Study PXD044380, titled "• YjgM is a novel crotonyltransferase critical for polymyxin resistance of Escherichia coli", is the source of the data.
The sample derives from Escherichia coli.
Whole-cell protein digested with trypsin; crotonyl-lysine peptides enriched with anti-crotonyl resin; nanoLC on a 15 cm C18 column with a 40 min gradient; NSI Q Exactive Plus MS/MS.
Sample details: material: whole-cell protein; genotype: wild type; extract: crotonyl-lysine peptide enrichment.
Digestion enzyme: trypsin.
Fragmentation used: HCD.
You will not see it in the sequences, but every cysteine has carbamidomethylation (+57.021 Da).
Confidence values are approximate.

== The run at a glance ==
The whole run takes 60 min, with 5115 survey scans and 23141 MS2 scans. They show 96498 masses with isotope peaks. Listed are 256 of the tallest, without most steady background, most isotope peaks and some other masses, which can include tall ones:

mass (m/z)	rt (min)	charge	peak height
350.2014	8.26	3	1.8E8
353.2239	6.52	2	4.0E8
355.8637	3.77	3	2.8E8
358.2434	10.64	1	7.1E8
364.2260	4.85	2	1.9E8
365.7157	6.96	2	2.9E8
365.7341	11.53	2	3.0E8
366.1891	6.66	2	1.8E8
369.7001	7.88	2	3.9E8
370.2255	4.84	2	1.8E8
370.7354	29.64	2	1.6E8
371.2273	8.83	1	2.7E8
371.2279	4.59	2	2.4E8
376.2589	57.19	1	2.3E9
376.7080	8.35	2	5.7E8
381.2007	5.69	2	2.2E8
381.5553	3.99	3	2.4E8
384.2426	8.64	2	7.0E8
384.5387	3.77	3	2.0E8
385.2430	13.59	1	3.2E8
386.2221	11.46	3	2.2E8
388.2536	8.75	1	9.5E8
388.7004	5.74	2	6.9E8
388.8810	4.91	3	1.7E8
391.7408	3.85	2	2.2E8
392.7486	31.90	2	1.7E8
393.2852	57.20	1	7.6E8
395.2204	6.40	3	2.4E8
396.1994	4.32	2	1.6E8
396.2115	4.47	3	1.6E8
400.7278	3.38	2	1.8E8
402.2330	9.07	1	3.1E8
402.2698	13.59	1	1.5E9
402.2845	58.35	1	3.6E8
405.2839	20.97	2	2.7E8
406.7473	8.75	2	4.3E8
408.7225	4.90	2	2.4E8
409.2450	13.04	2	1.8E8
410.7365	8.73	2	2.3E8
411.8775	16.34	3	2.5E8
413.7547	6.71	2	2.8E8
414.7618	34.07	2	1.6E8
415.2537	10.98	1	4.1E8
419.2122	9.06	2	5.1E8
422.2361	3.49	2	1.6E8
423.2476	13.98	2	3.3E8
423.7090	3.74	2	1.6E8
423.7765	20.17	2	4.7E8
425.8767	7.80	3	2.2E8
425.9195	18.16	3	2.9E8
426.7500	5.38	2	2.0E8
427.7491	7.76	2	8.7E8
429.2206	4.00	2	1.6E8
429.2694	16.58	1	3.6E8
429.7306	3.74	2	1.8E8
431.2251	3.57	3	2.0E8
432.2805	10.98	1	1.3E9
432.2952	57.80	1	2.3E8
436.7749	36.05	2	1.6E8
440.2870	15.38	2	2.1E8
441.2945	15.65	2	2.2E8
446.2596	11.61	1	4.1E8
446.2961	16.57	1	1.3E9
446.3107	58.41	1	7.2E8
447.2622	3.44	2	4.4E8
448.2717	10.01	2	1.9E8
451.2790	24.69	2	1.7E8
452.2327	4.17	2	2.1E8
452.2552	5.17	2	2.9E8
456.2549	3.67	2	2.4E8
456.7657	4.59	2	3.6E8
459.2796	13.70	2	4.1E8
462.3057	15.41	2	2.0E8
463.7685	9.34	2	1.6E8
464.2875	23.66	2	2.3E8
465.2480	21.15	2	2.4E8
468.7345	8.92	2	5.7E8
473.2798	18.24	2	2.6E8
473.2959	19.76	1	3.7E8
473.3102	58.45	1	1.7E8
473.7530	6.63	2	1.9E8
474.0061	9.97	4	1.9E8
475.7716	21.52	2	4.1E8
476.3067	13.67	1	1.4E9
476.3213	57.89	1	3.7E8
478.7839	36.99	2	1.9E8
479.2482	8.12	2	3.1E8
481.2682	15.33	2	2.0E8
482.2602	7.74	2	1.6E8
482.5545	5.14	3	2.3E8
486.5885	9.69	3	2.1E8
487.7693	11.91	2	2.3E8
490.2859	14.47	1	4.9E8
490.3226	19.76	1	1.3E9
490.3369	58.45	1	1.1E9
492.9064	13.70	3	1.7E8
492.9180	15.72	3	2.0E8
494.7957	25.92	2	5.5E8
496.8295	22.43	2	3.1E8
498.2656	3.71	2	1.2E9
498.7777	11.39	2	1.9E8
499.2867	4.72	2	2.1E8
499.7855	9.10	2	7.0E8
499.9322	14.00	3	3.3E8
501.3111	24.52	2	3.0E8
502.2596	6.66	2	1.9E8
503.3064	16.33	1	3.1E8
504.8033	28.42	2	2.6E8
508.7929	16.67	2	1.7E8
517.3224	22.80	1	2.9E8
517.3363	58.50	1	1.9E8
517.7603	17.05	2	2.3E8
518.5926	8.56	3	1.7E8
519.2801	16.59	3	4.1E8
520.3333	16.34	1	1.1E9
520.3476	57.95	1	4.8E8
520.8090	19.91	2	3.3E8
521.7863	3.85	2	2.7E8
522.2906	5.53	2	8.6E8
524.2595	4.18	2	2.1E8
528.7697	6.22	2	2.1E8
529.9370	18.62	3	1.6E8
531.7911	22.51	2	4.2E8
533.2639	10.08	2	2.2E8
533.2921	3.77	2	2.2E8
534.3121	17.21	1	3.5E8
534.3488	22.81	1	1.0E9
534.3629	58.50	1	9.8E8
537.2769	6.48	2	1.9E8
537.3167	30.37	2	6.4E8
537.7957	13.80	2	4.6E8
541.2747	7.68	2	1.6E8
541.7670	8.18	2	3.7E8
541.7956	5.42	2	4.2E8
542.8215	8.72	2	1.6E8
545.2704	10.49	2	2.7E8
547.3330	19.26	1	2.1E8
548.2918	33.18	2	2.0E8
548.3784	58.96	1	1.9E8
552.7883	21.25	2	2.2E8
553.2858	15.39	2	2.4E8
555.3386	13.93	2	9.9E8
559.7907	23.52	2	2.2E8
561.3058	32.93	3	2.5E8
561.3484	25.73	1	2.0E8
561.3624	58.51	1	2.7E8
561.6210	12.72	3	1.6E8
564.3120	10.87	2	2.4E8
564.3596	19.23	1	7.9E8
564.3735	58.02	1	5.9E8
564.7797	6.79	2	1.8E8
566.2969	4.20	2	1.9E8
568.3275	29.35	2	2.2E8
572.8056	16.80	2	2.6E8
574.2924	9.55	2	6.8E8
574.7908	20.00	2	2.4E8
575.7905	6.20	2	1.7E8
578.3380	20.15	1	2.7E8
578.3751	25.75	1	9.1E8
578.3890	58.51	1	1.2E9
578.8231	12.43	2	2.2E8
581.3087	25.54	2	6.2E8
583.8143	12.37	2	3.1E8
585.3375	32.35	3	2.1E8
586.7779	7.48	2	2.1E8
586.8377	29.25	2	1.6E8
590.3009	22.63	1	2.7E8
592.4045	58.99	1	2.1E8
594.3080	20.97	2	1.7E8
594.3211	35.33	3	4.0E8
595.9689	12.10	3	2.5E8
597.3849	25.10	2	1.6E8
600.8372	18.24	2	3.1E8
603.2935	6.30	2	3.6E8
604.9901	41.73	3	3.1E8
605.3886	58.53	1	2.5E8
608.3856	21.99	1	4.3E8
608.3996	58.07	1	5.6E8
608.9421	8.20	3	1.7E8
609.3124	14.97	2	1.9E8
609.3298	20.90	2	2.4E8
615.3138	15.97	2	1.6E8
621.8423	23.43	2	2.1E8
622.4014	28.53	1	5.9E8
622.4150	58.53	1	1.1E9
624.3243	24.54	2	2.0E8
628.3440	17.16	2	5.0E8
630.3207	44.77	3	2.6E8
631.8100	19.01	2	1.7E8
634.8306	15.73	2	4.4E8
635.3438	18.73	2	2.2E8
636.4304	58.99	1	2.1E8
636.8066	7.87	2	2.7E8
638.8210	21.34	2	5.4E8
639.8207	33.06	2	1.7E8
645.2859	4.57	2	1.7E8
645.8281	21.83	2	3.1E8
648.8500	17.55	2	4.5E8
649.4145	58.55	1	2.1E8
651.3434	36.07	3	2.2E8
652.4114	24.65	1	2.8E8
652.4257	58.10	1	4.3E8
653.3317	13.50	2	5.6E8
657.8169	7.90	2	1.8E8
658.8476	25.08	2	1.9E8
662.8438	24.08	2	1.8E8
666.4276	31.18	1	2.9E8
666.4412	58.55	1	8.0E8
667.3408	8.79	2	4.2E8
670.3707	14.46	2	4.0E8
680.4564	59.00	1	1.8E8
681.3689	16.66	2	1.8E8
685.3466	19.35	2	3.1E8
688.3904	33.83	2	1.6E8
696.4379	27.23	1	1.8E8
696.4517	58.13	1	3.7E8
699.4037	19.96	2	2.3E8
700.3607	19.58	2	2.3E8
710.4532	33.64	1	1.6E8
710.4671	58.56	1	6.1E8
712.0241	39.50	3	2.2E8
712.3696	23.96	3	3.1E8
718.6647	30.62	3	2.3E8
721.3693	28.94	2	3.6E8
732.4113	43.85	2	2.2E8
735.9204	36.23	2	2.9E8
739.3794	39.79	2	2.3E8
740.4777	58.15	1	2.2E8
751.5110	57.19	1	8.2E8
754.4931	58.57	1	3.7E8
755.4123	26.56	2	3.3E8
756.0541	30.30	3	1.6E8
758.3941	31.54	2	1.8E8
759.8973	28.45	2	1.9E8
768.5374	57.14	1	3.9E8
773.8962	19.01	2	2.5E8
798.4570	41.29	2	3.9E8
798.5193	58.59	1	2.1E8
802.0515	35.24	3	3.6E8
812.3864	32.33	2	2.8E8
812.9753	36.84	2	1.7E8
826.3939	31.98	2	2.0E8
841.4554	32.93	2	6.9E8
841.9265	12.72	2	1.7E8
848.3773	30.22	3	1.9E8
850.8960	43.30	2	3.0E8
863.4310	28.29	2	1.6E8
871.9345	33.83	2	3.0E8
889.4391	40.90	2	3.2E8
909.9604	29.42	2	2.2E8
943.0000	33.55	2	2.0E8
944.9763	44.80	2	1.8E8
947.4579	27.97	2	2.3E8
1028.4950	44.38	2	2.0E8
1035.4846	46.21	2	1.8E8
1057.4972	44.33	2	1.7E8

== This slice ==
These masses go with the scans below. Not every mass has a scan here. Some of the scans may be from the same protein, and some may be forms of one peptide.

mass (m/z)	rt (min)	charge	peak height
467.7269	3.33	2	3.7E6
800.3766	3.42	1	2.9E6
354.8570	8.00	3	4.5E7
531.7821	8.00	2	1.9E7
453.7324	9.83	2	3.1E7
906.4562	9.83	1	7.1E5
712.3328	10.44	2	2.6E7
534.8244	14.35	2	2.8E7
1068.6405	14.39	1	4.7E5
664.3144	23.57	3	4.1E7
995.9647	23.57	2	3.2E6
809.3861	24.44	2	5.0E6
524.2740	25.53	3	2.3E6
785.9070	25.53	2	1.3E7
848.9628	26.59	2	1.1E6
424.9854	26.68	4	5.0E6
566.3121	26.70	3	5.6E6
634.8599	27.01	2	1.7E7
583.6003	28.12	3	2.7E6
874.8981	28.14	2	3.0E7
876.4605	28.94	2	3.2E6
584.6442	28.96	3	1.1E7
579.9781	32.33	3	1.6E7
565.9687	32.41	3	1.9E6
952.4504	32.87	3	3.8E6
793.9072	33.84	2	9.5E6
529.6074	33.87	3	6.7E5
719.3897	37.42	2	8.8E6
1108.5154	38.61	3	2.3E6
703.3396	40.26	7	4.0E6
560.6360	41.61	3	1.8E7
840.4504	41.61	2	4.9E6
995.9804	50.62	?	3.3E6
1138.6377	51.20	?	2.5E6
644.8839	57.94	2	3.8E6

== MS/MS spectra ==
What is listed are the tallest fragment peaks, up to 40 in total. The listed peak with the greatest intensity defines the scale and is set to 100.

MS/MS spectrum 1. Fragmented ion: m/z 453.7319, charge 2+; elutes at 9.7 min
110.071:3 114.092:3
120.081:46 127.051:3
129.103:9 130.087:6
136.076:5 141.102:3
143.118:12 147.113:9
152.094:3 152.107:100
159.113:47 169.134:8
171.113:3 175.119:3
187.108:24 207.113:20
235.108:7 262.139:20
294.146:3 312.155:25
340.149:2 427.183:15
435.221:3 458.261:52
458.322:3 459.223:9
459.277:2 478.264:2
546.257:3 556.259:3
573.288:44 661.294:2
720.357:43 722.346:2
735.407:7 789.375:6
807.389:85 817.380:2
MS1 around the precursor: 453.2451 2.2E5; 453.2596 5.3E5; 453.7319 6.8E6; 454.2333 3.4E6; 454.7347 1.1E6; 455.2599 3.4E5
Possible sequences:
- VSFDK(+68.03)DK (0.99)
Peak assignments:
  120.081 Imm-F
  129.103 y1-H2O
  130.087 y1-NH3
  147.113 y1
  159.113 a2
  187.108 b2
  207.113 internal-SF-CO
  235.108 internal-SF
  262.139 y2
  312.155 internal-DK(+68.03)
  427.183 internal-DK(+68.03)D
  458.261 y3
  459.223 internal-FDK(+68.03)
  546.257 internal-SFDK(+68.03)
  556.259 y4-NH3
  573.288 y4
  720.357 y5
  789.375 y6-H2O
  807.389 y6

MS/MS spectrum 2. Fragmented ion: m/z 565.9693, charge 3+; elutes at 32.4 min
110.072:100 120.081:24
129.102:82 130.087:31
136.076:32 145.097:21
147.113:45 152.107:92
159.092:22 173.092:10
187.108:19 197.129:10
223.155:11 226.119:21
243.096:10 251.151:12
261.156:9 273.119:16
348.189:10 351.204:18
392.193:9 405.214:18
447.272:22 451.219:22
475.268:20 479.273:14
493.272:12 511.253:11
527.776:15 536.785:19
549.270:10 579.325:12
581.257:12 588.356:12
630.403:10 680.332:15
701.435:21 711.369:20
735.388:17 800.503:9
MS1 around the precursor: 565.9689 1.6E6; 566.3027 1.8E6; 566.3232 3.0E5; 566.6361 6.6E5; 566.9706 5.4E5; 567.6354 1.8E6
Possible sequences:
- (-17.03)-QLLHLM(+15.99)IHSLYSNK (0.99)
Peak assignments:
  110.072 Imm-H
  129.102 y1-H2O
  130.087 y1-NH3
  136.076 Imm-Y
  147.113 y1
  197.129 a2
  223.155 internal-LH-CO
  251.151 internal-LH
  261.156 y2
  348.189 y3
  447.272 a4
  451.219 internal-SLYS
  475.268 b4
  493.272 b8^2+
  511.253 y4
  527.776 b9-H2O^2+
  536.785 b9^2+
  588.356 b5
  711.369 y6
  735.388 b6

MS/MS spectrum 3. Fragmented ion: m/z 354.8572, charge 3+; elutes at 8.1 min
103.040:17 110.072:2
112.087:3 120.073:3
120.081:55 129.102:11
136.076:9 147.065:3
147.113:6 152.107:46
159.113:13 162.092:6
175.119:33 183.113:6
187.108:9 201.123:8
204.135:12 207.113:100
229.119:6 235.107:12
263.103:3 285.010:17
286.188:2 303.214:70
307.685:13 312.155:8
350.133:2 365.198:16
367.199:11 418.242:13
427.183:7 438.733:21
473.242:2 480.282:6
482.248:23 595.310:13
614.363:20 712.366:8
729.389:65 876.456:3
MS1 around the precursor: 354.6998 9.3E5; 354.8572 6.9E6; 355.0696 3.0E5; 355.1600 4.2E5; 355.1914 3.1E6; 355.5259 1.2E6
Relative to scan 1, this peptide measures about 156.10 Da heavier. Recurring here: that scan's b2. Shifted by that mass: scan 1's y1 to 303.214 (y2 here), y2 to 418.242 (y3 here), y3 to 614.363 (y4 here), y4 to 729.389 (y5 here), y5 to 876.456 (y6 here).
Possible sequences:
- VSFDK(+68.03)DKR (0.99)
Peak assignments:
  112.087 Imm-R-NH3
  120.081 Imm-F
  159.113 a2
  175.119 y1
  187.108 b2
  207.113 internal-SF-CO
  235.107 internal-SF
  263.103 internal-FD
  286.188 y2-NH3
  303.214 y2
  307.685 y4^2+
  312.155 internal-DK(+68.03)
  350.133 internal-SFD
  365.198 y5^2+
  418.242 y3
  427.183 internal-DK(+68.03)D
  438.733 y6^2+
  473.242 y7-H2O^2+
  482.248 y7^2+
  614.363 y4
  712.366 y5-NH3
  729.389 y5
  876.456 y6

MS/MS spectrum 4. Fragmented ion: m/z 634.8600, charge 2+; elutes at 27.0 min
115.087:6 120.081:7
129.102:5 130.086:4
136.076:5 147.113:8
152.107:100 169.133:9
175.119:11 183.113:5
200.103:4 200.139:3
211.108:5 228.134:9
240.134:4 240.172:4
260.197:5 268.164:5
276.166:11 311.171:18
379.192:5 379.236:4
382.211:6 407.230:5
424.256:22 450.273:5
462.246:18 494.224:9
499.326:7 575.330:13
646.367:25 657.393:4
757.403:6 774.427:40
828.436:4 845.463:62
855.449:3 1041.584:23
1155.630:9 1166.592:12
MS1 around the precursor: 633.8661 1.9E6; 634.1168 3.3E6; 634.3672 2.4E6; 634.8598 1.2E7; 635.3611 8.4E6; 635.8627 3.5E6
Possible sequences:
- INK(+68.03)AQALWTR (0.99)
Peak assignments:
  175.119 y1
  200.103 internal-AQ
  200.139 a2
  211.108 b2-NH3
  228.134 b2
  240.172 internal-K(+68.03)A-CO
  268.164 internal-K(+68.03)A
  276.166 y2
  311.171 internal-NK(+68.03)
  382.211 internal-NK(+68.03)A
  407.230 b3-NH3
  424.256 b3
  462.246 y3
  575.330 y4
  646.367 y5
  757.403 y6-NH3
  774.427 y6
  828.436 y7-NH3
  845.463 y7
  1041.584 y8
  1155.630 y9

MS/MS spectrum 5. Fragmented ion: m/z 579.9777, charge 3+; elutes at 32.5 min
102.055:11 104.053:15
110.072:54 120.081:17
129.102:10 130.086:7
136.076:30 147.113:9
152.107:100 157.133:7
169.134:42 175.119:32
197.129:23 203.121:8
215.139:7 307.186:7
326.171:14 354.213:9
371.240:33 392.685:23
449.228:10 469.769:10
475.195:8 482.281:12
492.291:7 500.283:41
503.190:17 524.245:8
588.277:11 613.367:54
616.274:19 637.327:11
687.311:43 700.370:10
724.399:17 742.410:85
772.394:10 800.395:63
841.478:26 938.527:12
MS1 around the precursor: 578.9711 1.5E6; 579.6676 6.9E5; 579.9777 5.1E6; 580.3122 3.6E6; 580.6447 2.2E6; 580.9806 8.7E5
Possible sequences:
- YSDHIALPVEIEK(+68.03)R (0.99)
Peak assignments:
  102.055 Imm-E
  110.072 Imm-H
  136.076 Imm-Y
  169.134 internal-PV-CO
  175.119 y1
  197.129 internal-PV
  307.186 y4^2+
  326.171 internal-EK(+68.03)
  354.213 y2-NH3
  371.240 y2
  449.228 b8^2+
  469.769 y7^2+
  475.195 a4
  500.283 y3
  503.190 b4
  588.277 a5
  613.367 y4
  616.274 b5
  687.311 b6
  724.399 y5-H2O
  742.410 y5
  772.394 a7
  800.395 b7
  841.478 y6
  938.527 y7

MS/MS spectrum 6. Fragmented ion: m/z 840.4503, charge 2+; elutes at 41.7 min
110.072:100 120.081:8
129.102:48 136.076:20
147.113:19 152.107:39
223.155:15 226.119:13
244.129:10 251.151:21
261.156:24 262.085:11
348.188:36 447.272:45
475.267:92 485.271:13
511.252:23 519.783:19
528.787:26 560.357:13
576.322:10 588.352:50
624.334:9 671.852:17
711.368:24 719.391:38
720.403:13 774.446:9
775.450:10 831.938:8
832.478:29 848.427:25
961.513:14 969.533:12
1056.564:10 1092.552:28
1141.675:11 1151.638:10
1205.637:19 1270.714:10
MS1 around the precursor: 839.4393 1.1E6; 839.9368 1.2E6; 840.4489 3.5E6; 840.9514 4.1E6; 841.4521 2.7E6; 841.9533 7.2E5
Compared with scan 2, this peptide measures about 16.00 Da lighter. Recurring here: that scan's b4, b5, y1, y2, y3, y4 and y6. Shifted by that mass, divided by the ion's charge: that scan's b6 to 719.391, b8^2+ to 485.271, b9^2+ to 528.787.
Possible sequences:
- (-17.03)-QLLHLMIHSLYSNK (0.99)
Peak assignments:
  110.072 Imm-H
  129.102 y1-H2O
  136.076 Imm-Y
  147.113 y1
  223.155 internal-LH-CO
  244.129 y2-NH3
  251.151 internal-LH
  261.156 y2
  348.188 y3
  447.272 a4
  475.267 b4
  485.271 b8^2+
  511.252 y4
  519.783 b9-H2O^2+
  528.787 b9^2+
  560.357 a5
  576.322 b10-H2O^2+
  588.352 b5
  624.334 y5
  671.852 y11^2+
  711.368 y6
  719.391 b6
  831.938 parent-NH3^2+
  832.478 b7
  848.427 y7
  961.513 y8
  969.533 b8
  1056.564 b9
  1092.552 y9
  1151.638 b10-H2O
  1205.637 y10

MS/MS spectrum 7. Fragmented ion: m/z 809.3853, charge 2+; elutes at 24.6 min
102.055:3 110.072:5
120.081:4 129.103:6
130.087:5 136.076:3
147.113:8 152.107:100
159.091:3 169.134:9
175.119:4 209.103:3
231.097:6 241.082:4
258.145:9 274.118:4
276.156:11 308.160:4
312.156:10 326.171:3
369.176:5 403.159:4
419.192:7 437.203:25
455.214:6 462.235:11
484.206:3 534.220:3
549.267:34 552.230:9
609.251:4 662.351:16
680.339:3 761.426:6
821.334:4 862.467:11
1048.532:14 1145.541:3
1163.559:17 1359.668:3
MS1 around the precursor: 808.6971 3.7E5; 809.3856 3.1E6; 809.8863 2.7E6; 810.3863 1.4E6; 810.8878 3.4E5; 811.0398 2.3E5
Possible sequences:
- EEK(+68.03)DGETVISWEK (0.99)
Peak assignments:
  102.055 a1
  129.103 y1-H2O
  130.087 y1-NH3
  147.113 y1
  159.091 Imm-W
  231.097 a2
  241.082 b2-H2O
  258.145 y2-H2O
  274.118 internal-SW
  276.156 y2
  308.160 internal-EK(+68.03)-H2O
  312.156 internal-K(+68.03)D
  326.171 internal-EK(+68.03)
  369.176 internal-K(+68.03)DG
  403.159 internal-SWE
  437.203 b3-H2O
  455.214 b3
  462.235 y3
  549.267 y4
  552.230 b4-H2O
  609.251 b5-H2O
  662.351 y5
  680.339 y11^2+
  761.426 y6
  862.467 y7
  1048.532 y9
  1145.541 y10-H2O
  1163.559 y10

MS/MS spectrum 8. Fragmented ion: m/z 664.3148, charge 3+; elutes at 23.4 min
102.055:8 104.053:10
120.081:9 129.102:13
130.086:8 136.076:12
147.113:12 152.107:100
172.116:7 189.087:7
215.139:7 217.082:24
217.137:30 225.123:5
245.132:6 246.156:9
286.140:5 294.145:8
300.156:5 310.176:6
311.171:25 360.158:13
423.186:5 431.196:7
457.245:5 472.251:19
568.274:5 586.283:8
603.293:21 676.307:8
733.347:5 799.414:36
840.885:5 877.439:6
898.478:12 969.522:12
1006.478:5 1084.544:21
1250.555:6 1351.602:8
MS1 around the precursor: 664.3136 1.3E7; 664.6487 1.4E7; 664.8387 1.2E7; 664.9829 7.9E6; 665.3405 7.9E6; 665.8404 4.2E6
Possible sequences:
- NK(+68.03)SEITDEEYKEFYK (0.99)
Peak assignments:
  102.055 Imm-E
  120.081 Imm-F
  129.102 y1-H2O
  130.086 y1-NH3
  136.076 Imm-Y
  147.113 y1
  294.145 b2-NH3
  310.176 y2
  311.171 b2
  457.245 y3
  568.274 y8^2+
  586.283 y4
  676.307 y10^2+
  840.885 y13^2+
  877.439 y6
  1006.478 y7
  1250.555 y9
  1351.602 y10

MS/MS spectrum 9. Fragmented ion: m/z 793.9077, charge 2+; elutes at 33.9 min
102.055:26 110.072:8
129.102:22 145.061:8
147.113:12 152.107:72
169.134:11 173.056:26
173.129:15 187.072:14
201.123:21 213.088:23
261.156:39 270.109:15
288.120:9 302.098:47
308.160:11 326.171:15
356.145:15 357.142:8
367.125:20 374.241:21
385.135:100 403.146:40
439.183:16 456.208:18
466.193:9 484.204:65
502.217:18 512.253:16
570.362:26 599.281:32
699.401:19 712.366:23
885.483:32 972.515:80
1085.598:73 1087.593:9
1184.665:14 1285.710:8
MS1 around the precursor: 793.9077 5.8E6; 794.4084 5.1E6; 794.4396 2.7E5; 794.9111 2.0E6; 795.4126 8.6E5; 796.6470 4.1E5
Possible sequences:
- DGETVISWEK(+68.03)INK (0.99)
Peak assignments:
  102.055 Imm-E
  129.102 y1-H2O
  145.061 a2
  147.113 y1
  173.056 b2
  173.129 internal-TV-CO
  187.072 internal-GE
  201.123 internal-TV
  261.156 y2
  270.109 internal-GET-H2O
  288.120 internal-GET
  302.098 b3
  308.160 internal-EK(+68.03)-H2O
  326.171 internal-EK(+68.03)
  374.241 y3
  385.135 b4-H2O
  403.146 b4
  484.204 b5-H2O
  502.217 b5
  512.253 internal-WEK(+68.03)
  570.362 y4
  599.281 internal-SWEK(+68.03)
  699.401 y5
  885.483 y6
  972.515 y7
  1085.598 y8
  1184.665 y9
  1285.710 y10

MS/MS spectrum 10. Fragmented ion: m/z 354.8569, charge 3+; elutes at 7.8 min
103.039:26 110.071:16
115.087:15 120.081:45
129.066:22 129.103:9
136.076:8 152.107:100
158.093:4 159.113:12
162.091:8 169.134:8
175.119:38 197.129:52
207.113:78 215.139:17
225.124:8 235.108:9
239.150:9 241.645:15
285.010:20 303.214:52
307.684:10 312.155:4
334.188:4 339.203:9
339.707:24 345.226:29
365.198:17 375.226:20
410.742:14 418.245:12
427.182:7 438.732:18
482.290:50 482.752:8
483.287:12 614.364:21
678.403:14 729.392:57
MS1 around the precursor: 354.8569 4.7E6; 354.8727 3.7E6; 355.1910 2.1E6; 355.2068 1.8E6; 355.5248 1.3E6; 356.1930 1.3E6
The same precursor as scan 3 and at about the same time. Shared peaks include that scan's y1, y2, y3, y4, y4^2+, y5, y5^2+ and y6^2+.
Possible sequences:
- VSFDK(+68.03)DKR (0.99)
Peak assignments:
  120.081 Imm-F
  158.093 y1-NH3
  159.113 a2
  175.119 y1
  303.214 y2
  307.684 y4^2+
  365.198 y5^2+
  418.245 y3
  427.182 internal-DK(+68.03)D
  438.732 y6^2+
  614.364 y4
  729.392 y5

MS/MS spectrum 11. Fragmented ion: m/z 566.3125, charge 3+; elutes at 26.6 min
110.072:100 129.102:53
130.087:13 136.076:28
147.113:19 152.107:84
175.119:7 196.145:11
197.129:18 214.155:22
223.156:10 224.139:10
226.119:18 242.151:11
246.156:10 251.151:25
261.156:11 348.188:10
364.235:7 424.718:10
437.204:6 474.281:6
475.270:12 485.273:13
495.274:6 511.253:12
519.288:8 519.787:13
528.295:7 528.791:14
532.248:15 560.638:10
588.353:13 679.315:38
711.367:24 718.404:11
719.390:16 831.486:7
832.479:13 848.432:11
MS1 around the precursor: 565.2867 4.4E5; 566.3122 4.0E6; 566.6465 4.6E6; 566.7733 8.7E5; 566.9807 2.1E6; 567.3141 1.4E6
Compared with scan 6, this peptide measures about 17.03 Da heavier. Recurring here: scan 6's y1, y2, y3, y4, y6 and y7.
Possible sequences:
- QLLHLMIHSLYSNK (0.99)
Peak assignments:
  110.072 Imm-H
  129.102 y1-H2O
  130.087 y1-NH3
  136.076 Imm-Y
  147.113 y1
  214.155 a2
  223.156 internal-LH-CO
  224.139 b2-H2O
  242.151 b2
  251.151 internal-LH
  261.156 y2
  348.188 y3
  364.235 internal-LLH
  424.718 y7^2+
  474.281 b4-H2O
  475.270 b4-NH3
  485.273 b8-NH3^2+
  495.274 internal-LHLM
  511.253 y4
  528.295 b9-H2O^2+
  528.791 b9-NH3^2+
  560.638 parent-NH3^3+
  588.353 b5-NH3
  711.367 y6
  718.404 b6-H2O
  719.390 b6-NH3
  831.486 b7-H2O
  832.479 b7-NH3
  848.432 y7

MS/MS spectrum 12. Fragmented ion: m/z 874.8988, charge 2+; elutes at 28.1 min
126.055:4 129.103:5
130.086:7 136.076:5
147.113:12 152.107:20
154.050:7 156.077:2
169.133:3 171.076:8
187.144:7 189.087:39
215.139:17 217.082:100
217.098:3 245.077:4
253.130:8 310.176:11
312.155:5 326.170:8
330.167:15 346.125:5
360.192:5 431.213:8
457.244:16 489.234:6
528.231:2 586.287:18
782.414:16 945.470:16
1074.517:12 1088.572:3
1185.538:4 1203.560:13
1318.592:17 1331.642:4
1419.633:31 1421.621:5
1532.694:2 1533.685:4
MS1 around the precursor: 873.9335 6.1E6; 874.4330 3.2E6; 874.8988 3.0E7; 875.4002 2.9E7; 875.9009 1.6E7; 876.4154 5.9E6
Relative to scan 8, this peptide measures about 242.14 Da lighter. Shared peaks include that scan's y1, y2, y3 and y4.
Possible sequences:
- SEITDEEYK(+68.03)EFYK (0.99)
Peak assignments:
  129.103 y1-H2O
  130.086 y1-NH3
  136.076 Imm-Y
  147.113 y1
  187.144 internal-IT-CO
  189.087 a2
  215.139 internal-IT
  217.082 b2
  245.077 internal-DE
  310.176 y2
  312.155 b3-H2O
  326.170 internal-K(+68.03)E
  330.167 b3
  346.125 internal-TDE
  360.192 internal-YK(+68.03)
  431.213 b4
  457.244 y3
  489.234 internal-EYK(+68.03)
  528.231 b5-H2O
  586.287 y4
  782.414 y5
  945.470 y6
  1074.517 y7
  1185.538 y8-H2O
  1203.560 y8
  1318.592 y9
  1419.633 y10
  1421.621 b11-H2O

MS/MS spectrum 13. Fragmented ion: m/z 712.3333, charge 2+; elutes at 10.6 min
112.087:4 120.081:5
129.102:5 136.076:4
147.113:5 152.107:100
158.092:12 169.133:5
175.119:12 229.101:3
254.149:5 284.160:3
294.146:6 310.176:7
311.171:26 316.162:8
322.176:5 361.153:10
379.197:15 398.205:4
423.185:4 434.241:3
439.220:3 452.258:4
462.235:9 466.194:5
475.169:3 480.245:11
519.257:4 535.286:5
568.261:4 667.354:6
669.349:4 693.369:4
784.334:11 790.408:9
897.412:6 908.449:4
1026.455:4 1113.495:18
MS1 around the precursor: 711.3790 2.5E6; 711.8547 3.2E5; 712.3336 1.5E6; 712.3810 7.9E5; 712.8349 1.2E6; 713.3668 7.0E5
Against scan 8, the neutral mass is about 567.27 Da lighter. Recurring here: scan 8's b2, y1 and y2. Shifted by that mass: scan 8's y7 to 439.220 (y3 here), y10 to 784.334 (y6 here).
Possible sequences:
- NK(+68.03)SEITDEEYK (0.99)
Peak assignments:
  129.102 y1-H2O
  136.076 Imm-Y
  147.113 y1
  294.146 b2-NH3
  310.176 y2
  311.171 b2
  398.205 b3
  439.220 y3
  475.169 internal-TDEE
  568.261 y4
  784.334 y6
  897.412 y7
  1026.455 y8
  1113.495 y9

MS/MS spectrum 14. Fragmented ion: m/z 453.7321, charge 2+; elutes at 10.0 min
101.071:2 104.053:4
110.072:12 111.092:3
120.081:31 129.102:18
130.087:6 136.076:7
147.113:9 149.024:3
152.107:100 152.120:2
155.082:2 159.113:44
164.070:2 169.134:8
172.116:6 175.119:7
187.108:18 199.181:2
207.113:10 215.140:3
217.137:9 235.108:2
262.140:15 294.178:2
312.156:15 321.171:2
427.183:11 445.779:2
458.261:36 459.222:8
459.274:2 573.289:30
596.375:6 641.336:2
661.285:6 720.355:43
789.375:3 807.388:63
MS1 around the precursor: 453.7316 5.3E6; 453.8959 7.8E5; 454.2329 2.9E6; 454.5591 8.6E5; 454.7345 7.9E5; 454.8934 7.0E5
Same precursor as scan 1 and at about the same time. The peaks in common include that scan's b2, y1, y2, y3, y4, y5 and y6.
Possible sequences:
- VSFDK(+68.03)DK (0.99)
Peak assignments:
  120.081 Imm-F
  129.102 y1-H2O
  130.087 y1-NH3
  147.113 y1
  159.113 a2
  187.108 b2
  207.113 internal-SF-CO
  235.108 internal-SF
  262.140 y2
  312.156 internal-DK(+68.03)
  427.183 internal-DK(+68.03)D
  458.261 y3
  459.222 internal-FDK(+68.03)
  573.289 y4
  720.355 y5
  789.375 y6-H2O
  807.388 y6

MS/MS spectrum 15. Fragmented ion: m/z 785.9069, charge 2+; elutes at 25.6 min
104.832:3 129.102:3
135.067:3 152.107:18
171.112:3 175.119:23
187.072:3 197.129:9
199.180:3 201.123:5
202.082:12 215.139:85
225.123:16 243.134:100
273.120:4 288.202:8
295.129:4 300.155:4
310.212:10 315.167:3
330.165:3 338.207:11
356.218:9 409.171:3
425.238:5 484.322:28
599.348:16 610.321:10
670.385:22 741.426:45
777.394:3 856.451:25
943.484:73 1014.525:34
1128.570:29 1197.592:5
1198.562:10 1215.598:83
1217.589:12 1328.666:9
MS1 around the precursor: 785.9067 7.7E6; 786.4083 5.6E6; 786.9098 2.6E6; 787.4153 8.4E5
Possible sequences:
- ELISNASDAADK(+68.03)LR (0.99)
Peak assignments:
  175.119 y1
  187.072 internal-DA
  201.123 internal-IS
  202.082 internal-SN
  215.139 a2
  225.123 b2-H2O
  243.134 b2
  273.120 internal-SNA
  288.202 y2
  310.212 internal-K(+68.03)L
  315.167 internal-ISN
  338.207 b3-H2O
  356.218 b3
  425.238 b4-H2O
  484.322 y3
  599.348 y4
  610.321 b6-H2O
  670.385 y5
  741.426 y6
  777.394 parent-NH3^2+
  856.451 y7
  943.484 y8
  1014.525 y9
  1128.570 y10
  1197.592 y11-H2O
  1198.562 y11-NH3
  1215.598 y11
  1328.666 y12

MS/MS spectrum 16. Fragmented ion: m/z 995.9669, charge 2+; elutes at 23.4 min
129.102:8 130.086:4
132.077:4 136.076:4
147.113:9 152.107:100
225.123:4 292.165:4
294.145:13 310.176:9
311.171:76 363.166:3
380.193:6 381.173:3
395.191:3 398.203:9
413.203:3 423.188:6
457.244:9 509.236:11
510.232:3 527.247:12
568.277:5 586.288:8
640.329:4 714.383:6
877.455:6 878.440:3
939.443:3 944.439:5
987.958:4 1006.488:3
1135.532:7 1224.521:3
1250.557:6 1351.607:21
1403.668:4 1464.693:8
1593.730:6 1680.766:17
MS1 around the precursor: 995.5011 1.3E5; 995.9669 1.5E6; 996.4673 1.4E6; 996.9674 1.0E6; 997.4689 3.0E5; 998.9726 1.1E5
Same neutral mass as scan 8, at another charge and at about the same time. Shared peaks include scan 8's b2, y1, y2, y3, y4, y7, y9 and y10.
Possible sequences:
- NK(+68.03)SEITDEEYKEFYK (0.99)
Peak assignments:
  129.102 y1-H2O
  130.086 y1-NH3
  136.076 Imm-Y
  147.113 y1
  292.165 y2-H2O
  294.145 b2-NH3
  310.176 y2
  311.171 b2
  380.193 b3-H2O
  381.173 b3-NH3
  395.191 internal-K(+68.03)SE-H2O
  398.203 b3
  413.203 internal-K(+68.03)SE
  457.244 y3
  509.236 b4-H2O
  527.247 b4
  568.277 y4-H2O
  586.288 y4
  640.329 b5
  714.383 y5
  1006.488 y7
  1135.532 y8
  1250.557 y9
  1351.607 y10
  1464.693 y11
  1593.730 y12
  1680.766 y13

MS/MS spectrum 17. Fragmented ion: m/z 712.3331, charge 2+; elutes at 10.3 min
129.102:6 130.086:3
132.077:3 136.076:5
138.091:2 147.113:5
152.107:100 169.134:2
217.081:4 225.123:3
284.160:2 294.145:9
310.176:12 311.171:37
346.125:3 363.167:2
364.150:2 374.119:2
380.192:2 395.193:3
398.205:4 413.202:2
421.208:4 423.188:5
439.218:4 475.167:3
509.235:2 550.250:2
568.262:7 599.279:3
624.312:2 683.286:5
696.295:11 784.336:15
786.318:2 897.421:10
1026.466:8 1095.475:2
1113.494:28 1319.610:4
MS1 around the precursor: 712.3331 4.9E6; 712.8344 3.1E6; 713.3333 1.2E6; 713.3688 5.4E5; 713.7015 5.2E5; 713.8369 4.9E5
The same precursor as scan 13 and at about the same time. Shared peaks include that scan's y1, y2, y3, y4, y6, y7, y8 and y9.
Possible sequences:
- NK(+68.03)SEITDEEYK (0.99)
Peak assignments:
  129.102 y1-H2O
  130.086 y1-NH3
  136.076 Imm-Y
  147.113 y1
  217.081 internal-SE
  284.160 internal-K(+68.03)S
  294.145 b2-NH3
  310.176 y2
  311.171 b2
  346.125 internal-TDE
  374.119 internal-DEE
  380.192 b3-H2O
  395.193 internal-K(+68.03)SE-H2O
  398.205 b3
  413.202 internal-K(+68.03)SE
  421.208 y3-H2O
  439.218 y3
  475.167 internal-TDEE
  509.235 b4-H2O
  550.250 y4-H2O
  568.262 y4
  683.286 y5
  784.336 y6
  897.421 y7
  1026.466 y8
  1095.475 y9-H2O
  1113.494 y9

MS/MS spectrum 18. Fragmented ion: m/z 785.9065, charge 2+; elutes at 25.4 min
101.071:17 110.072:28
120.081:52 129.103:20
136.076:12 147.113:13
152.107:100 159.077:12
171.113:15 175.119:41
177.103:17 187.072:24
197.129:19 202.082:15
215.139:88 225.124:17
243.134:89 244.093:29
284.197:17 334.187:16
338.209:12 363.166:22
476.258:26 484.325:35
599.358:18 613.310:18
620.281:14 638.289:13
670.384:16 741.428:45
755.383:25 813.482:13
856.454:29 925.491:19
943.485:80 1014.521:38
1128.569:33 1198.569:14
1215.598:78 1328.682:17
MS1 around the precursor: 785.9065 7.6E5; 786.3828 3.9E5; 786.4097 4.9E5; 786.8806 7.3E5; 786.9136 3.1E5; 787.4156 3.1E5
The same precursor as scan 15 and at about the same time. Recurring here: that scan's y5, y6, y7, y8, y9, y10, y11 and y12.
Possible sequences:
- ELISNASDAADK(+68.03)LR (0.99)
Peak assignments:
  159.077 internal-AS
  175.119 y1
  187.072 internal-DA
  202.082 internal-SN
  215.139 a2
  225.124 b2-H2O
  243.134 b2
  338.209 b3-H2O
  484.325 y3
  599.358 y4
  670.384 y5
  741.428 y6
  856.454 y7
  943.485 y8
  1014.521 y9
  1128.569 y10
  1198.569 y11-NH3
  1215.598 y11
  1328.682 y12

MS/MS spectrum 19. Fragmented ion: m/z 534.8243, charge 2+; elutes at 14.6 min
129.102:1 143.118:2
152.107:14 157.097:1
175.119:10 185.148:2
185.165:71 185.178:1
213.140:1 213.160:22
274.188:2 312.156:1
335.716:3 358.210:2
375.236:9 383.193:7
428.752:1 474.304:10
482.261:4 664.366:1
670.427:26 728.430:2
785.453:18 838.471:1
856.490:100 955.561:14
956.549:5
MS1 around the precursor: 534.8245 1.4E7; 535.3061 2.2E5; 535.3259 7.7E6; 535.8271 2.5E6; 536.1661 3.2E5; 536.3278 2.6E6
Possible sequences:
- IVADK(+68.03)VTVR (0.90)
Peak assignments:
  175.119 y1
  185.165 a2
  213.160 b2
  274.188 y2
  312.156 internal-DK(+68.03)
  335.716 y5^2+
  358.210 y3-NH3
  375.236 y3
  383.193 internal-ADK(+68.03)
  428.752 y7^2+
  474.304 y4
  482.261 internal-VADK(+68.03)
  670.427 y5
  785.453 y6
  856.490 y7
  955.561 y8

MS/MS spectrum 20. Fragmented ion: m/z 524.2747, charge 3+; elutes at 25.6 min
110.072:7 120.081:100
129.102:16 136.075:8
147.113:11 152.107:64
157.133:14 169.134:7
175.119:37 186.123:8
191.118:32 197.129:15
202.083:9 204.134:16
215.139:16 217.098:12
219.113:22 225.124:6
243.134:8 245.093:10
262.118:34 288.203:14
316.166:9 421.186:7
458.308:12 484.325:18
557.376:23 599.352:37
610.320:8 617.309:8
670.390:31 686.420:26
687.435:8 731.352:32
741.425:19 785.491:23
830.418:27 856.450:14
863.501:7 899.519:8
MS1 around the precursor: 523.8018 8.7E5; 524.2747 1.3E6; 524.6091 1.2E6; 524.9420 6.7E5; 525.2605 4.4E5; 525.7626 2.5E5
The same neutral mass as scan 15, in a different charge state and at about the same time. The peaks in common include that scan's b2, y1, y2, y3, y4, y5, y6 and y7.
Possible sequences:
- ELISNASDAADK(+68.03)LR (0.99)
Peak assignments:
  175.119 y1
  215.139 a2
  225.124 b2-H2O
  243.134 b2
  288.203 y2
  484.325 y3
  599.352 y4
  610.320 b6-H2O
  670.390 y5
  741.425 y6
  856.450 y7
Further peaks fit a co-eluting peptide: FNVEVVAIR [z=2] - b2 262.118, y4 458.308, y5 557.376, y6 686.420, y7 785.491

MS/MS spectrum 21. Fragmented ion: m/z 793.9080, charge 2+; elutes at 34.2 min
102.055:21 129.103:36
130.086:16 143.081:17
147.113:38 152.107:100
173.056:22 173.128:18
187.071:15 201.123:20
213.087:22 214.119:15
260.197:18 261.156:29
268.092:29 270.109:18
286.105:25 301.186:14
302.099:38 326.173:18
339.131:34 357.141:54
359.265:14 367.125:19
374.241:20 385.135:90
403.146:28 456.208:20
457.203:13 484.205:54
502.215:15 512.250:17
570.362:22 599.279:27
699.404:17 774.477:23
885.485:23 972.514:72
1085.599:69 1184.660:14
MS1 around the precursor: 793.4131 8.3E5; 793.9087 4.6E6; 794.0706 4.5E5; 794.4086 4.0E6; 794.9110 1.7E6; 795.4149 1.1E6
Same precursor as scan 9 and at about the same time. Recurring here: that scan's y2, y3, y4, y5, y6, y7, y8 and y9.
Possible sequences:
- DGETVISWEK(+68.03)INK (0.99)
Peak assignments:
  102.055 Imm-E
  129.103 y1-H2O
  130.086 y1-NH3
  147.113 y1
  173.056 b2
  173.128 internal-TV-CO
  187.071 internal-GE
  201.123 internal-TV
  261.156 y2
  302.099 b3
  326.173 internal-EK(+68.03)
  374.241 y3
  385.135 b4-H2O
  403.146 b4
  484.205 b5-H2O
  502.215 b5
  512.250 internal-WEK(+68.03)
  570.362 y4
  599.279 internal-SWEK(+68.03)
  699.404 y5
  885.485 y6
  972.514 y7
  1085.599 y8
  1184.660 y9

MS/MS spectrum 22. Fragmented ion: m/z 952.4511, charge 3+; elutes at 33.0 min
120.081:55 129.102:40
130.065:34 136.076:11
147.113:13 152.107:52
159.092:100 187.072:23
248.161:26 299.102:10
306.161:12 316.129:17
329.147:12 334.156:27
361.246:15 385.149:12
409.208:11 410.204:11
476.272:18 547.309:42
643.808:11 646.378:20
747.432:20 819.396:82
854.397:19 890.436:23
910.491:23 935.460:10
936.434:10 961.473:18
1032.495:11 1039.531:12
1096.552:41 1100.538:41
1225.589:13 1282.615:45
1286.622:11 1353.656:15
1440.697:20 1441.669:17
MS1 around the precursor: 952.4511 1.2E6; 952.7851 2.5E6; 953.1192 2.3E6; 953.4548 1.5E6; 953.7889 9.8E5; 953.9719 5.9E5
Possible sequences:
- AAGEKPENGVFWESAGEGEYTVADITK (0.99)
Peak assignments:
  120.081 Imm-F
  129.102 y1-H2O
  136.076 Imm-Y
  147.113 y1
  159.092 Imm-W
  187.072 internal-GE
  248.161 y2
  306.161 internal-FW-CO
  316.129 internal-WE
  329.147 b4
  334.156 internal-FW
  361.246 y3
  476.272 y4
  547.309 y5
  643.808 b12^2+
  646.378 y6
  747.432 y7
  854.397 b9
  910.491 y8
  935.460 b10-H2O
  936.434 b10-NH3
  1039.531 y9
  1096.552 y10
  1100.538 b11
  1225.589 y11
  1282.615 y12
  1286.622 b12
  1353.656 y13
  1440.697 y14

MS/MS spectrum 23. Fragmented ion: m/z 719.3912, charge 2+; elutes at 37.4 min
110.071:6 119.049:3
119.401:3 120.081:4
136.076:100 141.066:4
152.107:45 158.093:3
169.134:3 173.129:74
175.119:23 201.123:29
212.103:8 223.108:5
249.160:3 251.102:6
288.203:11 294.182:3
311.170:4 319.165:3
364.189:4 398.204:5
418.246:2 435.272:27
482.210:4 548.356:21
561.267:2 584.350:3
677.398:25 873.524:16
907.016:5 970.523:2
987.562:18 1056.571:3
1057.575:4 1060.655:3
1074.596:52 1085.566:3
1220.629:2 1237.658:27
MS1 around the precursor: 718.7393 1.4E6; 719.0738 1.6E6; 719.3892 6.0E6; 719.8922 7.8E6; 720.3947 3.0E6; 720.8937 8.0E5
Possible sequences:
- SLYSNK(+68.03)EIFLR (0.90)
Peak assignments:
  120.081 Imm-F
  136.076 Imm-Y
  158.093 y1-NH3
  173.129 a2
  175.119 y1
  201.123 b2
  223.108 internal-YS-CO
  251.102 internal-YS
  288.203 y2
  311.170 internal-NK(+68.03)
  364.189 b3
  398.204 internal-SNK(+68.03)
  418.246 y3-NH3
  435.272 y3
  548.356 y4
  561.267 internal-YSNK(+68.03)
  677.398 y5
  873.524 y6
  987.562 y7
  1057.575 y8-NH3
  1074.596 y8
  1220.629 y9-NH3
  1237.658 y9

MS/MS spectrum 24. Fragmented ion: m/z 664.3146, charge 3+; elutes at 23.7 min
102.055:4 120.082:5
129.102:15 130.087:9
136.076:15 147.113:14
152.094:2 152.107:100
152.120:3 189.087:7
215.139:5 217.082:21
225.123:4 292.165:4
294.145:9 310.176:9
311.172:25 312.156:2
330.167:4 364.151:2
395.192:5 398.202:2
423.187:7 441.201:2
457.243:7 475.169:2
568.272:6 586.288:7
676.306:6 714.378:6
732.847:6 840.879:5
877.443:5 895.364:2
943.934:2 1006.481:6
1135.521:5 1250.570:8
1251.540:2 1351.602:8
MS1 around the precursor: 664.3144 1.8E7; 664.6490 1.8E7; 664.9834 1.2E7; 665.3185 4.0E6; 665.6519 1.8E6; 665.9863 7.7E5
The same precursor as scan 8 and at about the same time. The peaks in common include that scan's y4, y6, y7, y8^2+, y9, y10, y10^2+ and y13^2+.
Possible sequences:
- NK(+68.03)SEITDEEYKEFYK (0.99)
Peak assignments:
  102.055 Imm-E
  120.082 Imm-F
  129.102 y1-H2O
  130.087 y1-NH3
  136.076 Imm-Y
  147.113 y1
  189.087 internal-SE-CO
  215.139 internal-IT
  217.082 internal-SE
  292.165 y2-H2O
  294.145 b2-NH3
  310.176 y2
  311.172 b2
  312.156 b5-NH3^2+
  330.167 internal-SEI
  398.202 b3
  457.243 y3
  475.169 internal-TDEE
  568.272 y8^2+
  586.288 y4
  676.306 y10^2+
  714.378 y5
  732.847 y11^2+
  840.879 y13^2+
  877.443 y6
  1006.481 y7
  1135.521 y8
  1250.570 y9
  1351.602 y10

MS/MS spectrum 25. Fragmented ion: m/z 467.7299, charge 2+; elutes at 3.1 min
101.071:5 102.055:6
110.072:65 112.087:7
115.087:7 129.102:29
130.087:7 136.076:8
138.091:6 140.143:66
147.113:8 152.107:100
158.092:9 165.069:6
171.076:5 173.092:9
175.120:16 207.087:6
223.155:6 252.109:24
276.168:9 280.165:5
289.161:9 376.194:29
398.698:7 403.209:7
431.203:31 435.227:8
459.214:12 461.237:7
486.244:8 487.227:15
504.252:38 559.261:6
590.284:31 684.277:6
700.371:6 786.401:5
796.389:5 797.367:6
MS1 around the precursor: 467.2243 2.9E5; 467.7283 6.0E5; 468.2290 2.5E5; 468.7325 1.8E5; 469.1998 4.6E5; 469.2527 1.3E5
Possible sequences:
- M(+15.99)K(+68.03)GQETR as its M+1 isotope (0.40)
- another sequence or form (0.60)
Peak assignments:
  101.071 Imm-Q
  102.055 Imm-E
  112.087 Imm-R-NH3
  158.092 y1-NH3
  175.120 y1
  276.168 y2
  280.165 b2-CH4SO
  435.227 parent-CH4SO^2+
  590.284 y5
  786.401 y6

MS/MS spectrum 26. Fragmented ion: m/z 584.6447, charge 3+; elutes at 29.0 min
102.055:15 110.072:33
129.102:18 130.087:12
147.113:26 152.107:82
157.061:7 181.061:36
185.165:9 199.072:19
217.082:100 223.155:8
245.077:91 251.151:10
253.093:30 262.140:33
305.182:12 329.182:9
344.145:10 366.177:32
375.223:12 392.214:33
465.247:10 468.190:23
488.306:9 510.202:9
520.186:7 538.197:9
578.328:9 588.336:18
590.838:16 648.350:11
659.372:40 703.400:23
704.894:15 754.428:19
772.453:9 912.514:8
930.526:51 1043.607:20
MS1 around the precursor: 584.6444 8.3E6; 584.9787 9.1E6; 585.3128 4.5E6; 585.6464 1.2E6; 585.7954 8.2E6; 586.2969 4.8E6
Possible sequences:
- DEVIDHLGTIAK(+68.03)SGTK (0.99)
Peak assignments:
  102.055 Imm-E
  110.072 Imm-H
  129.102 y1-H2O
  130.087 y1-NH3
  147.113 y1
  217.082 a2
  223.155 internal-HL-CO
  245.077 b2
  251.151 internal-HL
  253.093 internal-DH
  305.182 y3
  344.145 b3
  366.177 internal-IDH
  392.214 y4
  465.247 internal-VIDH
  588.336 y5
  590.838 y11^2+
  648.350 y12^2+
  659.372 y6
  704.894 y13^2+
  754.428 y14^2+
  772.453 y7
  912.514 y9-H2O
  930.526 y9
  1043.607 y10

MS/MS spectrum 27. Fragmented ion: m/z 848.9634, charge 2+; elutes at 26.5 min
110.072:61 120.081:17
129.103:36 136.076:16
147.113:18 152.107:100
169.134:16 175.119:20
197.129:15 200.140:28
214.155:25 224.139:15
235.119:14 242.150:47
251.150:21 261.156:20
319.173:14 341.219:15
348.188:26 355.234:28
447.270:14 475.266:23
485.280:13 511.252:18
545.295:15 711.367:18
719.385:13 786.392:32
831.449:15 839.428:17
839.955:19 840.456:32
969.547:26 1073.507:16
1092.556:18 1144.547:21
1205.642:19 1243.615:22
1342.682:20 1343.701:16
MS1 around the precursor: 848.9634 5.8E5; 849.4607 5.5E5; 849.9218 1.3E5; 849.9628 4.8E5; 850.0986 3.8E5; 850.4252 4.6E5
The same neutral mass as scan 11, at another charge and at about the same time. The peaks in common include that scan's b2, y1, y2, y3, y4 and y6.
Possible sequences:
- QLLHLMIHSLYSNK (0.99)
Peak assignments:
  110.072 Imm-H
  129.103 y1-H2O
  136.076 Imm-Y
  147.113 y1
  214.155 a2
  224.139 b2-H2O
  242.150 b2
  251.150 internal-LH
  261.156 y2
  348.188 y3
  355.234 b3
  475.266 b4-NH3
  511.252 y4
  711.367 y6
  719.385 b6-NH3
  839.955 parent-H2O^2+
  840.456 parent-NH3^2+
  1092.556 y9
  1205.642 y10
  1342.682 y11

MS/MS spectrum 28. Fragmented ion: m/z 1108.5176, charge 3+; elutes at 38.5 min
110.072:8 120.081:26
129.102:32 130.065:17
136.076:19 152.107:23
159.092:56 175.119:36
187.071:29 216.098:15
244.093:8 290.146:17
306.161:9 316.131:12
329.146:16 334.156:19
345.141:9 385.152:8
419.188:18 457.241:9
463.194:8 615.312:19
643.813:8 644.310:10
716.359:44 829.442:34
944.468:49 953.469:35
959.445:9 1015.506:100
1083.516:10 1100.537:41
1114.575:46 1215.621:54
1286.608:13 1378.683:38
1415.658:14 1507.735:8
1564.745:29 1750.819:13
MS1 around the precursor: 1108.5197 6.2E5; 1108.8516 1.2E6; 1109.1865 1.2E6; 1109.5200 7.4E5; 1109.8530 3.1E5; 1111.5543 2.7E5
Compared with scan 22, the neutral mass is about 468.20 Da heavier. Recurring here: that scan's b4, b11, b12 and b12^2+. Shifted by that mass: scan 22's y1 to 615.312 (y4 here), y2 to 716.359 (y5 here), y3 to 829.442 (y6 here), y4 to 944.468 (y7 here), y5 to 1015.506 (y8 here).
Possible sequences:
- AAGEKPENGVFWESAGEGEYTVADITK(+68.03)EDR (0.99)
Peak assignments:
  120.081 Imm-F
  136.076 Imm-Y
  159.092 Imm-W
  175.119 y1
  187.071 internal-GE
  216.098 internal-SAG
  244.093 internal-EN
  290.146 y2
  306.161 internal-FW-CO
  316.131 internal-WE
  329.146 b4
  334.156 internal-FW
  345.141 internal-ESAG
  419.188 y3
  457.241 b5
  615.312 y4
  643.813 b12^2+
  644.310 b12^2+ iso1
  716.359 y5
  829.442 y6
  944.468 y7
  953.469 b10
  1015.506 y8
  1083.516 b11-NH3
  1100.537 b11
  1114.575 y9
  1215.621 y10
  1286.608 b12
  1378.683 y11
  1415.658 b13
  1507.735 y12
  1564.745 y13
  1750.819 y15

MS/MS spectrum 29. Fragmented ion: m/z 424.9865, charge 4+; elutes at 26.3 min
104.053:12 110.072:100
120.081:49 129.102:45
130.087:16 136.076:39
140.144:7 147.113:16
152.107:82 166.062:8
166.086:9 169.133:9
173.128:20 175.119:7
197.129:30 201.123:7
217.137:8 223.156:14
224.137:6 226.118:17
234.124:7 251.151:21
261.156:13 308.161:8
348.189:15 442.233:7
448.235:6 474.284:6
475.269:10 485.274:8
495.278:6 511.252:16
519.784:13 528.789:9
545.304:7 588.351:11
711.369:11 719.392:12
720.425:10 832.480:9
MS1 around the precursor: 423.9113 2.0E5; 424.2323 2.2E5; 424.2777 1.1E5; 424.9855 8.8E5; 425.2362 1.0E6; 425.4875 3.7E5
Same neutral mass as scan 11, in a different charge state and at about the same time. Shared peaks include that scan's y1, y2, y3, y4 and y6.
Possible sequences:
- QLLHLMIHSLYSNK (0.90)
Peak assignments:
  104.053 Imm-M
  110.072 Imm-H
  129.102 y1-H2O
  130.087 y1-NH3
  136.076 Imm-Y
  147.113 y1
  166.086 y3-NH3^2+
  173.128 internal-SL-CO
  201.123 internal-SL
  223.156 internal-LH-CO
  224.137 b2-H2O
  251.151 internal-LH
  261.156 y2
  348.189 y3
  448.235 y11^3+
  474.284 b4-H2O
  475.269 b4-NH3
  485.274 b8-NH3^2+
  495.278 internal-LHLM
  511.252 y4
  528.789 b9-NH3^2+
  588.351 b5-NH3
  711.369 y6
  719.392 b6-NH3
  832.480 b7-NH3

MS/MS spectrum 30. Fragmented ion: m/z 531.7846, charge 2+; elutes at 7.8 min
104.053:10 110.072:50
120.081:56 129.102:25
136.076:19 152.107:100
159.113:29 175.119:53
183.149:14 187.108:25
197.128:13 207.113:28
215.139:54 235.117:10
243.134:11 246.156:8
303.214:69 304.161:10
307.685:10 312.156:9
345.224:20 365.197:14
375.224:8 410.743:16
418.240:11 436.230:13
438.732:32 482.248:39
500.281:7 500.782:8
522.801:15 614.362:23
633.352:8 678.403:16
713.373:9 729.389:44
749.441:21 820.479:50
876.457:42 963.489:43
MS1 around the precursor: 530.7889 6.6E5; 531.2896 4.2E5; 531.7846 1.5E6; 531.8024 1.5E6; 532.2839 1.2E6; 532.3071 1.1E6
The same neutral mass as scan 3, in a different charge state and at about the same time. Recurring here: that scan's y3, y4, y4^2+, y5, y5^2+, y6, y6^2+ and y7^2+.
Possible sequences:
- VSFDK(+68.03)DKR (0.99)
Peak assignments:
  120.081 Imm-F
  159.113 a2
  175.119 y1
  187.108 b2
  303.214 y2
  307.685 y4^2+
  312.156 internal-DK(+68.03)
  365.197 y5^2+
  418.240 y3
  438.732 y6^2+
  482.248 y7^2+
  614.362 y4
  729.389 y5
  876.457 y6
  963.489 y7

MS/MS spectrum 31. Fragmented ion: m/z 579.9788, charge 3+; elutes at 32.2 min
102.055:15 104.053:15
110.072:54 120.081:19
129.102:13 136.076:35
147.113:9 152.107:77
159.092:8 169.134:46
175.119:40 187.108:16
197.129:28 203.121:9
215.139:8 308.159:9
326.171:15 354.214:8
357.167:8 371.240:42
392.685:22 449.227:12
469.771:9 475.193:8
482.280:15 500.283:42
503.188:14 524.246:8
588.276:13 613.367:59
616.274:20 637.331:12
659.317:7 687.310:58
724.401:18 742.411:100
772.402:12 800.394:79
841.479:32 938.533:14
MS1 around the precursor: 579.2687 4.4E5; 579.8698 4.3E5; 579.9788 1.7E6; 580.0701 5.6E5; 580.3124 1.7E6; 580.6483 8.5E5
The same precursor as scan 5 and at about the same time. Shared peaks include scan 5's y1, y2, y3, y4, y5, y6, y7 and y7^2+.
Possible sequences:
- YSDHIALPVEIEK(+68.03)R (0.99)
Peak assignments:
  102.055 Imm-E
  110.072 Imm-H
  136.076 Imm-Y
  169.134 internal-PV-CO
  175.119 y1
  197.129 internal-PV
  308.159 internal-EK(+68.03)-H2O
  326.171 internal-EK(+68.03)
  354.214 y2-NH3
  371.240 y2
  449.227 b8^2+
  469.771 y7^2+
  475.193 a4
  500.283 y3
  503.188 b4
  588.276 a5
  613.367 y4
  616.274 b5
  659.317 a6
  687.310 b6
  724.401 y5-H2O
  742.411 y5
  772.402 a7
  800.394 b7
  841.479 y6
  938.533 y7

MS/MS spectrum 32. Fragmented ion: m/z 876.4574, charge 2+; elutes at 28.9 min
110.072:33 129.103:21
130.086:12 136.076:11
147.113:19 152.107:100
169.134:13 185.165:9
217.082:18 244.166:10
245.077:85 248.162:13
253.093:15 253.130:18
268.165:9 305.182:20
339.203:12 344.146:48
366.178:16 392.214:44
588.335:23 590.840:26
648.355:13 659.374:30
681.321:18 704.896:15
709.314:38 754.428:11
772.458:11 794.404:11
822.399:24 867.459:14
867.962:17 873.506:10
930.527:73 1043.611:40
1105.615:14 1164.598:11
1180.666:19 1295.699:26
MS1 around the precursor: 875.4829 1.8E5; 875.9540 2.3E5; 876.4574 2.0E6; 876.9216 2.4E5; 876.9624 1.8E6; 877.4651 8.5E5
The same neutral mass as scan 26, in a different charge state and at about the same time. Recurring here: that scan's y6, y7, y9, y10, y11^2+, y12^2+, y13^2+ and y14^2+.
Possible sequences:
- DEVIDHLGTIAK(+68.03)SGTK (0.90)
Peak assignments:
  110.072 Imm-H
  129.103 y1-H2O
  130.086 y1-NH3
  147.113 y1
  217.082 a2
  245.077 b2
  248.162 y2
  253.093 internal-DH
  268.165 internal-AK(+68.03)
  305.182 y3
  344.146 b3
  366.178 internal-IDH
  392.214 y4
  588.335 y5
  590.840 y11^2+
  648.355 y12^2+
  659.374 y6
  681.321 a6
  704.896 y13^2+
  709.314 b6
  754.428 y14^2+
  772.458 y7
  794.404 b15-H2O^2+
  822.399 b7
  867.459 parent-H2O^2+
  867.962 parent-H2O^2+ iso1
  873.506 y8
  930.527 y9
  1043.611 y10
  1164.598 b11
  1180.666 y11
  1295.699 y12

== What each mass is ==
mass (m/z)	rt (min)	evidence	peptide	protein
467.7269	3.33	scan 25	M(+15.99)K(+68.03)GQETR as its M+1 isotope (only a guess)	htpG, if the peptide is right
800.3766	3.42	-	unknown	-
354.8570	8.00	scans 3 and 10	VSFDK(+68.03)DKR	htpG
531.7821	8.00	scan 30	VSFDK(+68.03)DKR	htpG
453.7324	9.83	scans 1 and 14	VSFDK(+68.03)DK	htpG
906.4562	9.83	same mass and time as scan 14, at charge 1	VSFDK(+68.03)DK	htpG
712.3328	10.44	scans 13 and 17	NK(+68.03)SEITDEEYK	htpG
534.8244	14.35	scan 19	IVADK(+68.03)VTVR	htpG
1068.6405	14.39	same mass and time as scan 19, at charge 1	IVADK(+68.03)VTVR	htpG
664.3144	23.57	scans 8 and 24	NK(+68.03)SEITDEEYKEFYK	htpG
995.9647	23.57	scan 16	NK(+68.03)SEITDEEYKEFYK	htpG
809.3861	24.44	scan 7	EEK(+68.03)DGETVISWEK	htpG
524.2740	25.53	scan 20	ELISNASDAADK(+68.03)LR	htpG
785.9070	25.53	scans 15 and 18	ELISNASDAADK(+68.03)LR	htpG
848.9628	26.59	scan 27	QLLHLMIHSLYSNK	htpG
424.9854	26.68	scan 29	QLLHLMIHSLYSNK	htpG
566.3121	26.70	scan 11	QLLHLMIHSLYSNK	htpG
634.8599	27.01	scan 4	INK(+68.03)AQALWTR	htpG
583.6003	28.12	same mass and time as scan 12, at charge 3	SEITDEEYK(+68.03)EFYK	htpG
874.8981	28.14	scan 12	SEITDEEYK(+68.03)EFYK	htpG
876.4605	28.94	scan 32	DEVIDHLGTIAK(+68.03)SGTK	htpG
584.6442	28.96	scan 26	DEVIDHLGTIAK(+68.03)SGTK	htpG
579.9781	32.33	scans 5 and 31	YSDHIALPVEIEK(+68.03)R	htpG
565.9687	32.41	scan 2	(-17.03)-QLLHLM(+15.99)IHSLYSNK	htpG
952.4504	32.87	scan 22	AAGEKPENGVFWESAGEGEYTVADITK	htpG
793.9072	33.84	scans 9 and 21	DGETVISWEK(+68.03)INK	htpG
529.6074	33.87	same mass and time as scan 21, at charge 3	DGETVISWEK(+68.03)INK	htpG
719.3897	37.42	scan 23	SLYSNK(+68.03)EIFLR	htpG
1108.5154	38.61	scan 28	AAGEKPENGVFWESAGEGEYTVADITK(+68.03)EDR	htpG
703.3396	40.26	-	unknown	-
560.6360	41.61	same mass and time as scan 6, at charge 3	(-17.03)-QLLHLMIHSLYSNK	htpG
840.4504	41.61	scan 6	(-17.03)-QLLHLMIHSLYSNK	htpG
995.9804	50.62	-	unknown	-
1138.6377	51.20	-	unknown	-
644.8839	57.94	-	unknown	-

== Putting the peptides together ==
- Scans 1, 2, 3, 4, 5, 6, 7, 8, 9, 10, 11, 12, 13, 14, 15, 16, 17, 18, 19, 20, 21, 22, 23, 24, 26, 27, 28, 29, 30, 31 and 32: 16 peptides of Chaperone protein HtpG (htpG, P0A6Z5). These scans cover residues 15-47, 67-74, 88-103, 132-140, 143-172 and 200-251 of its 624 residues. Scan 25 may belong here too.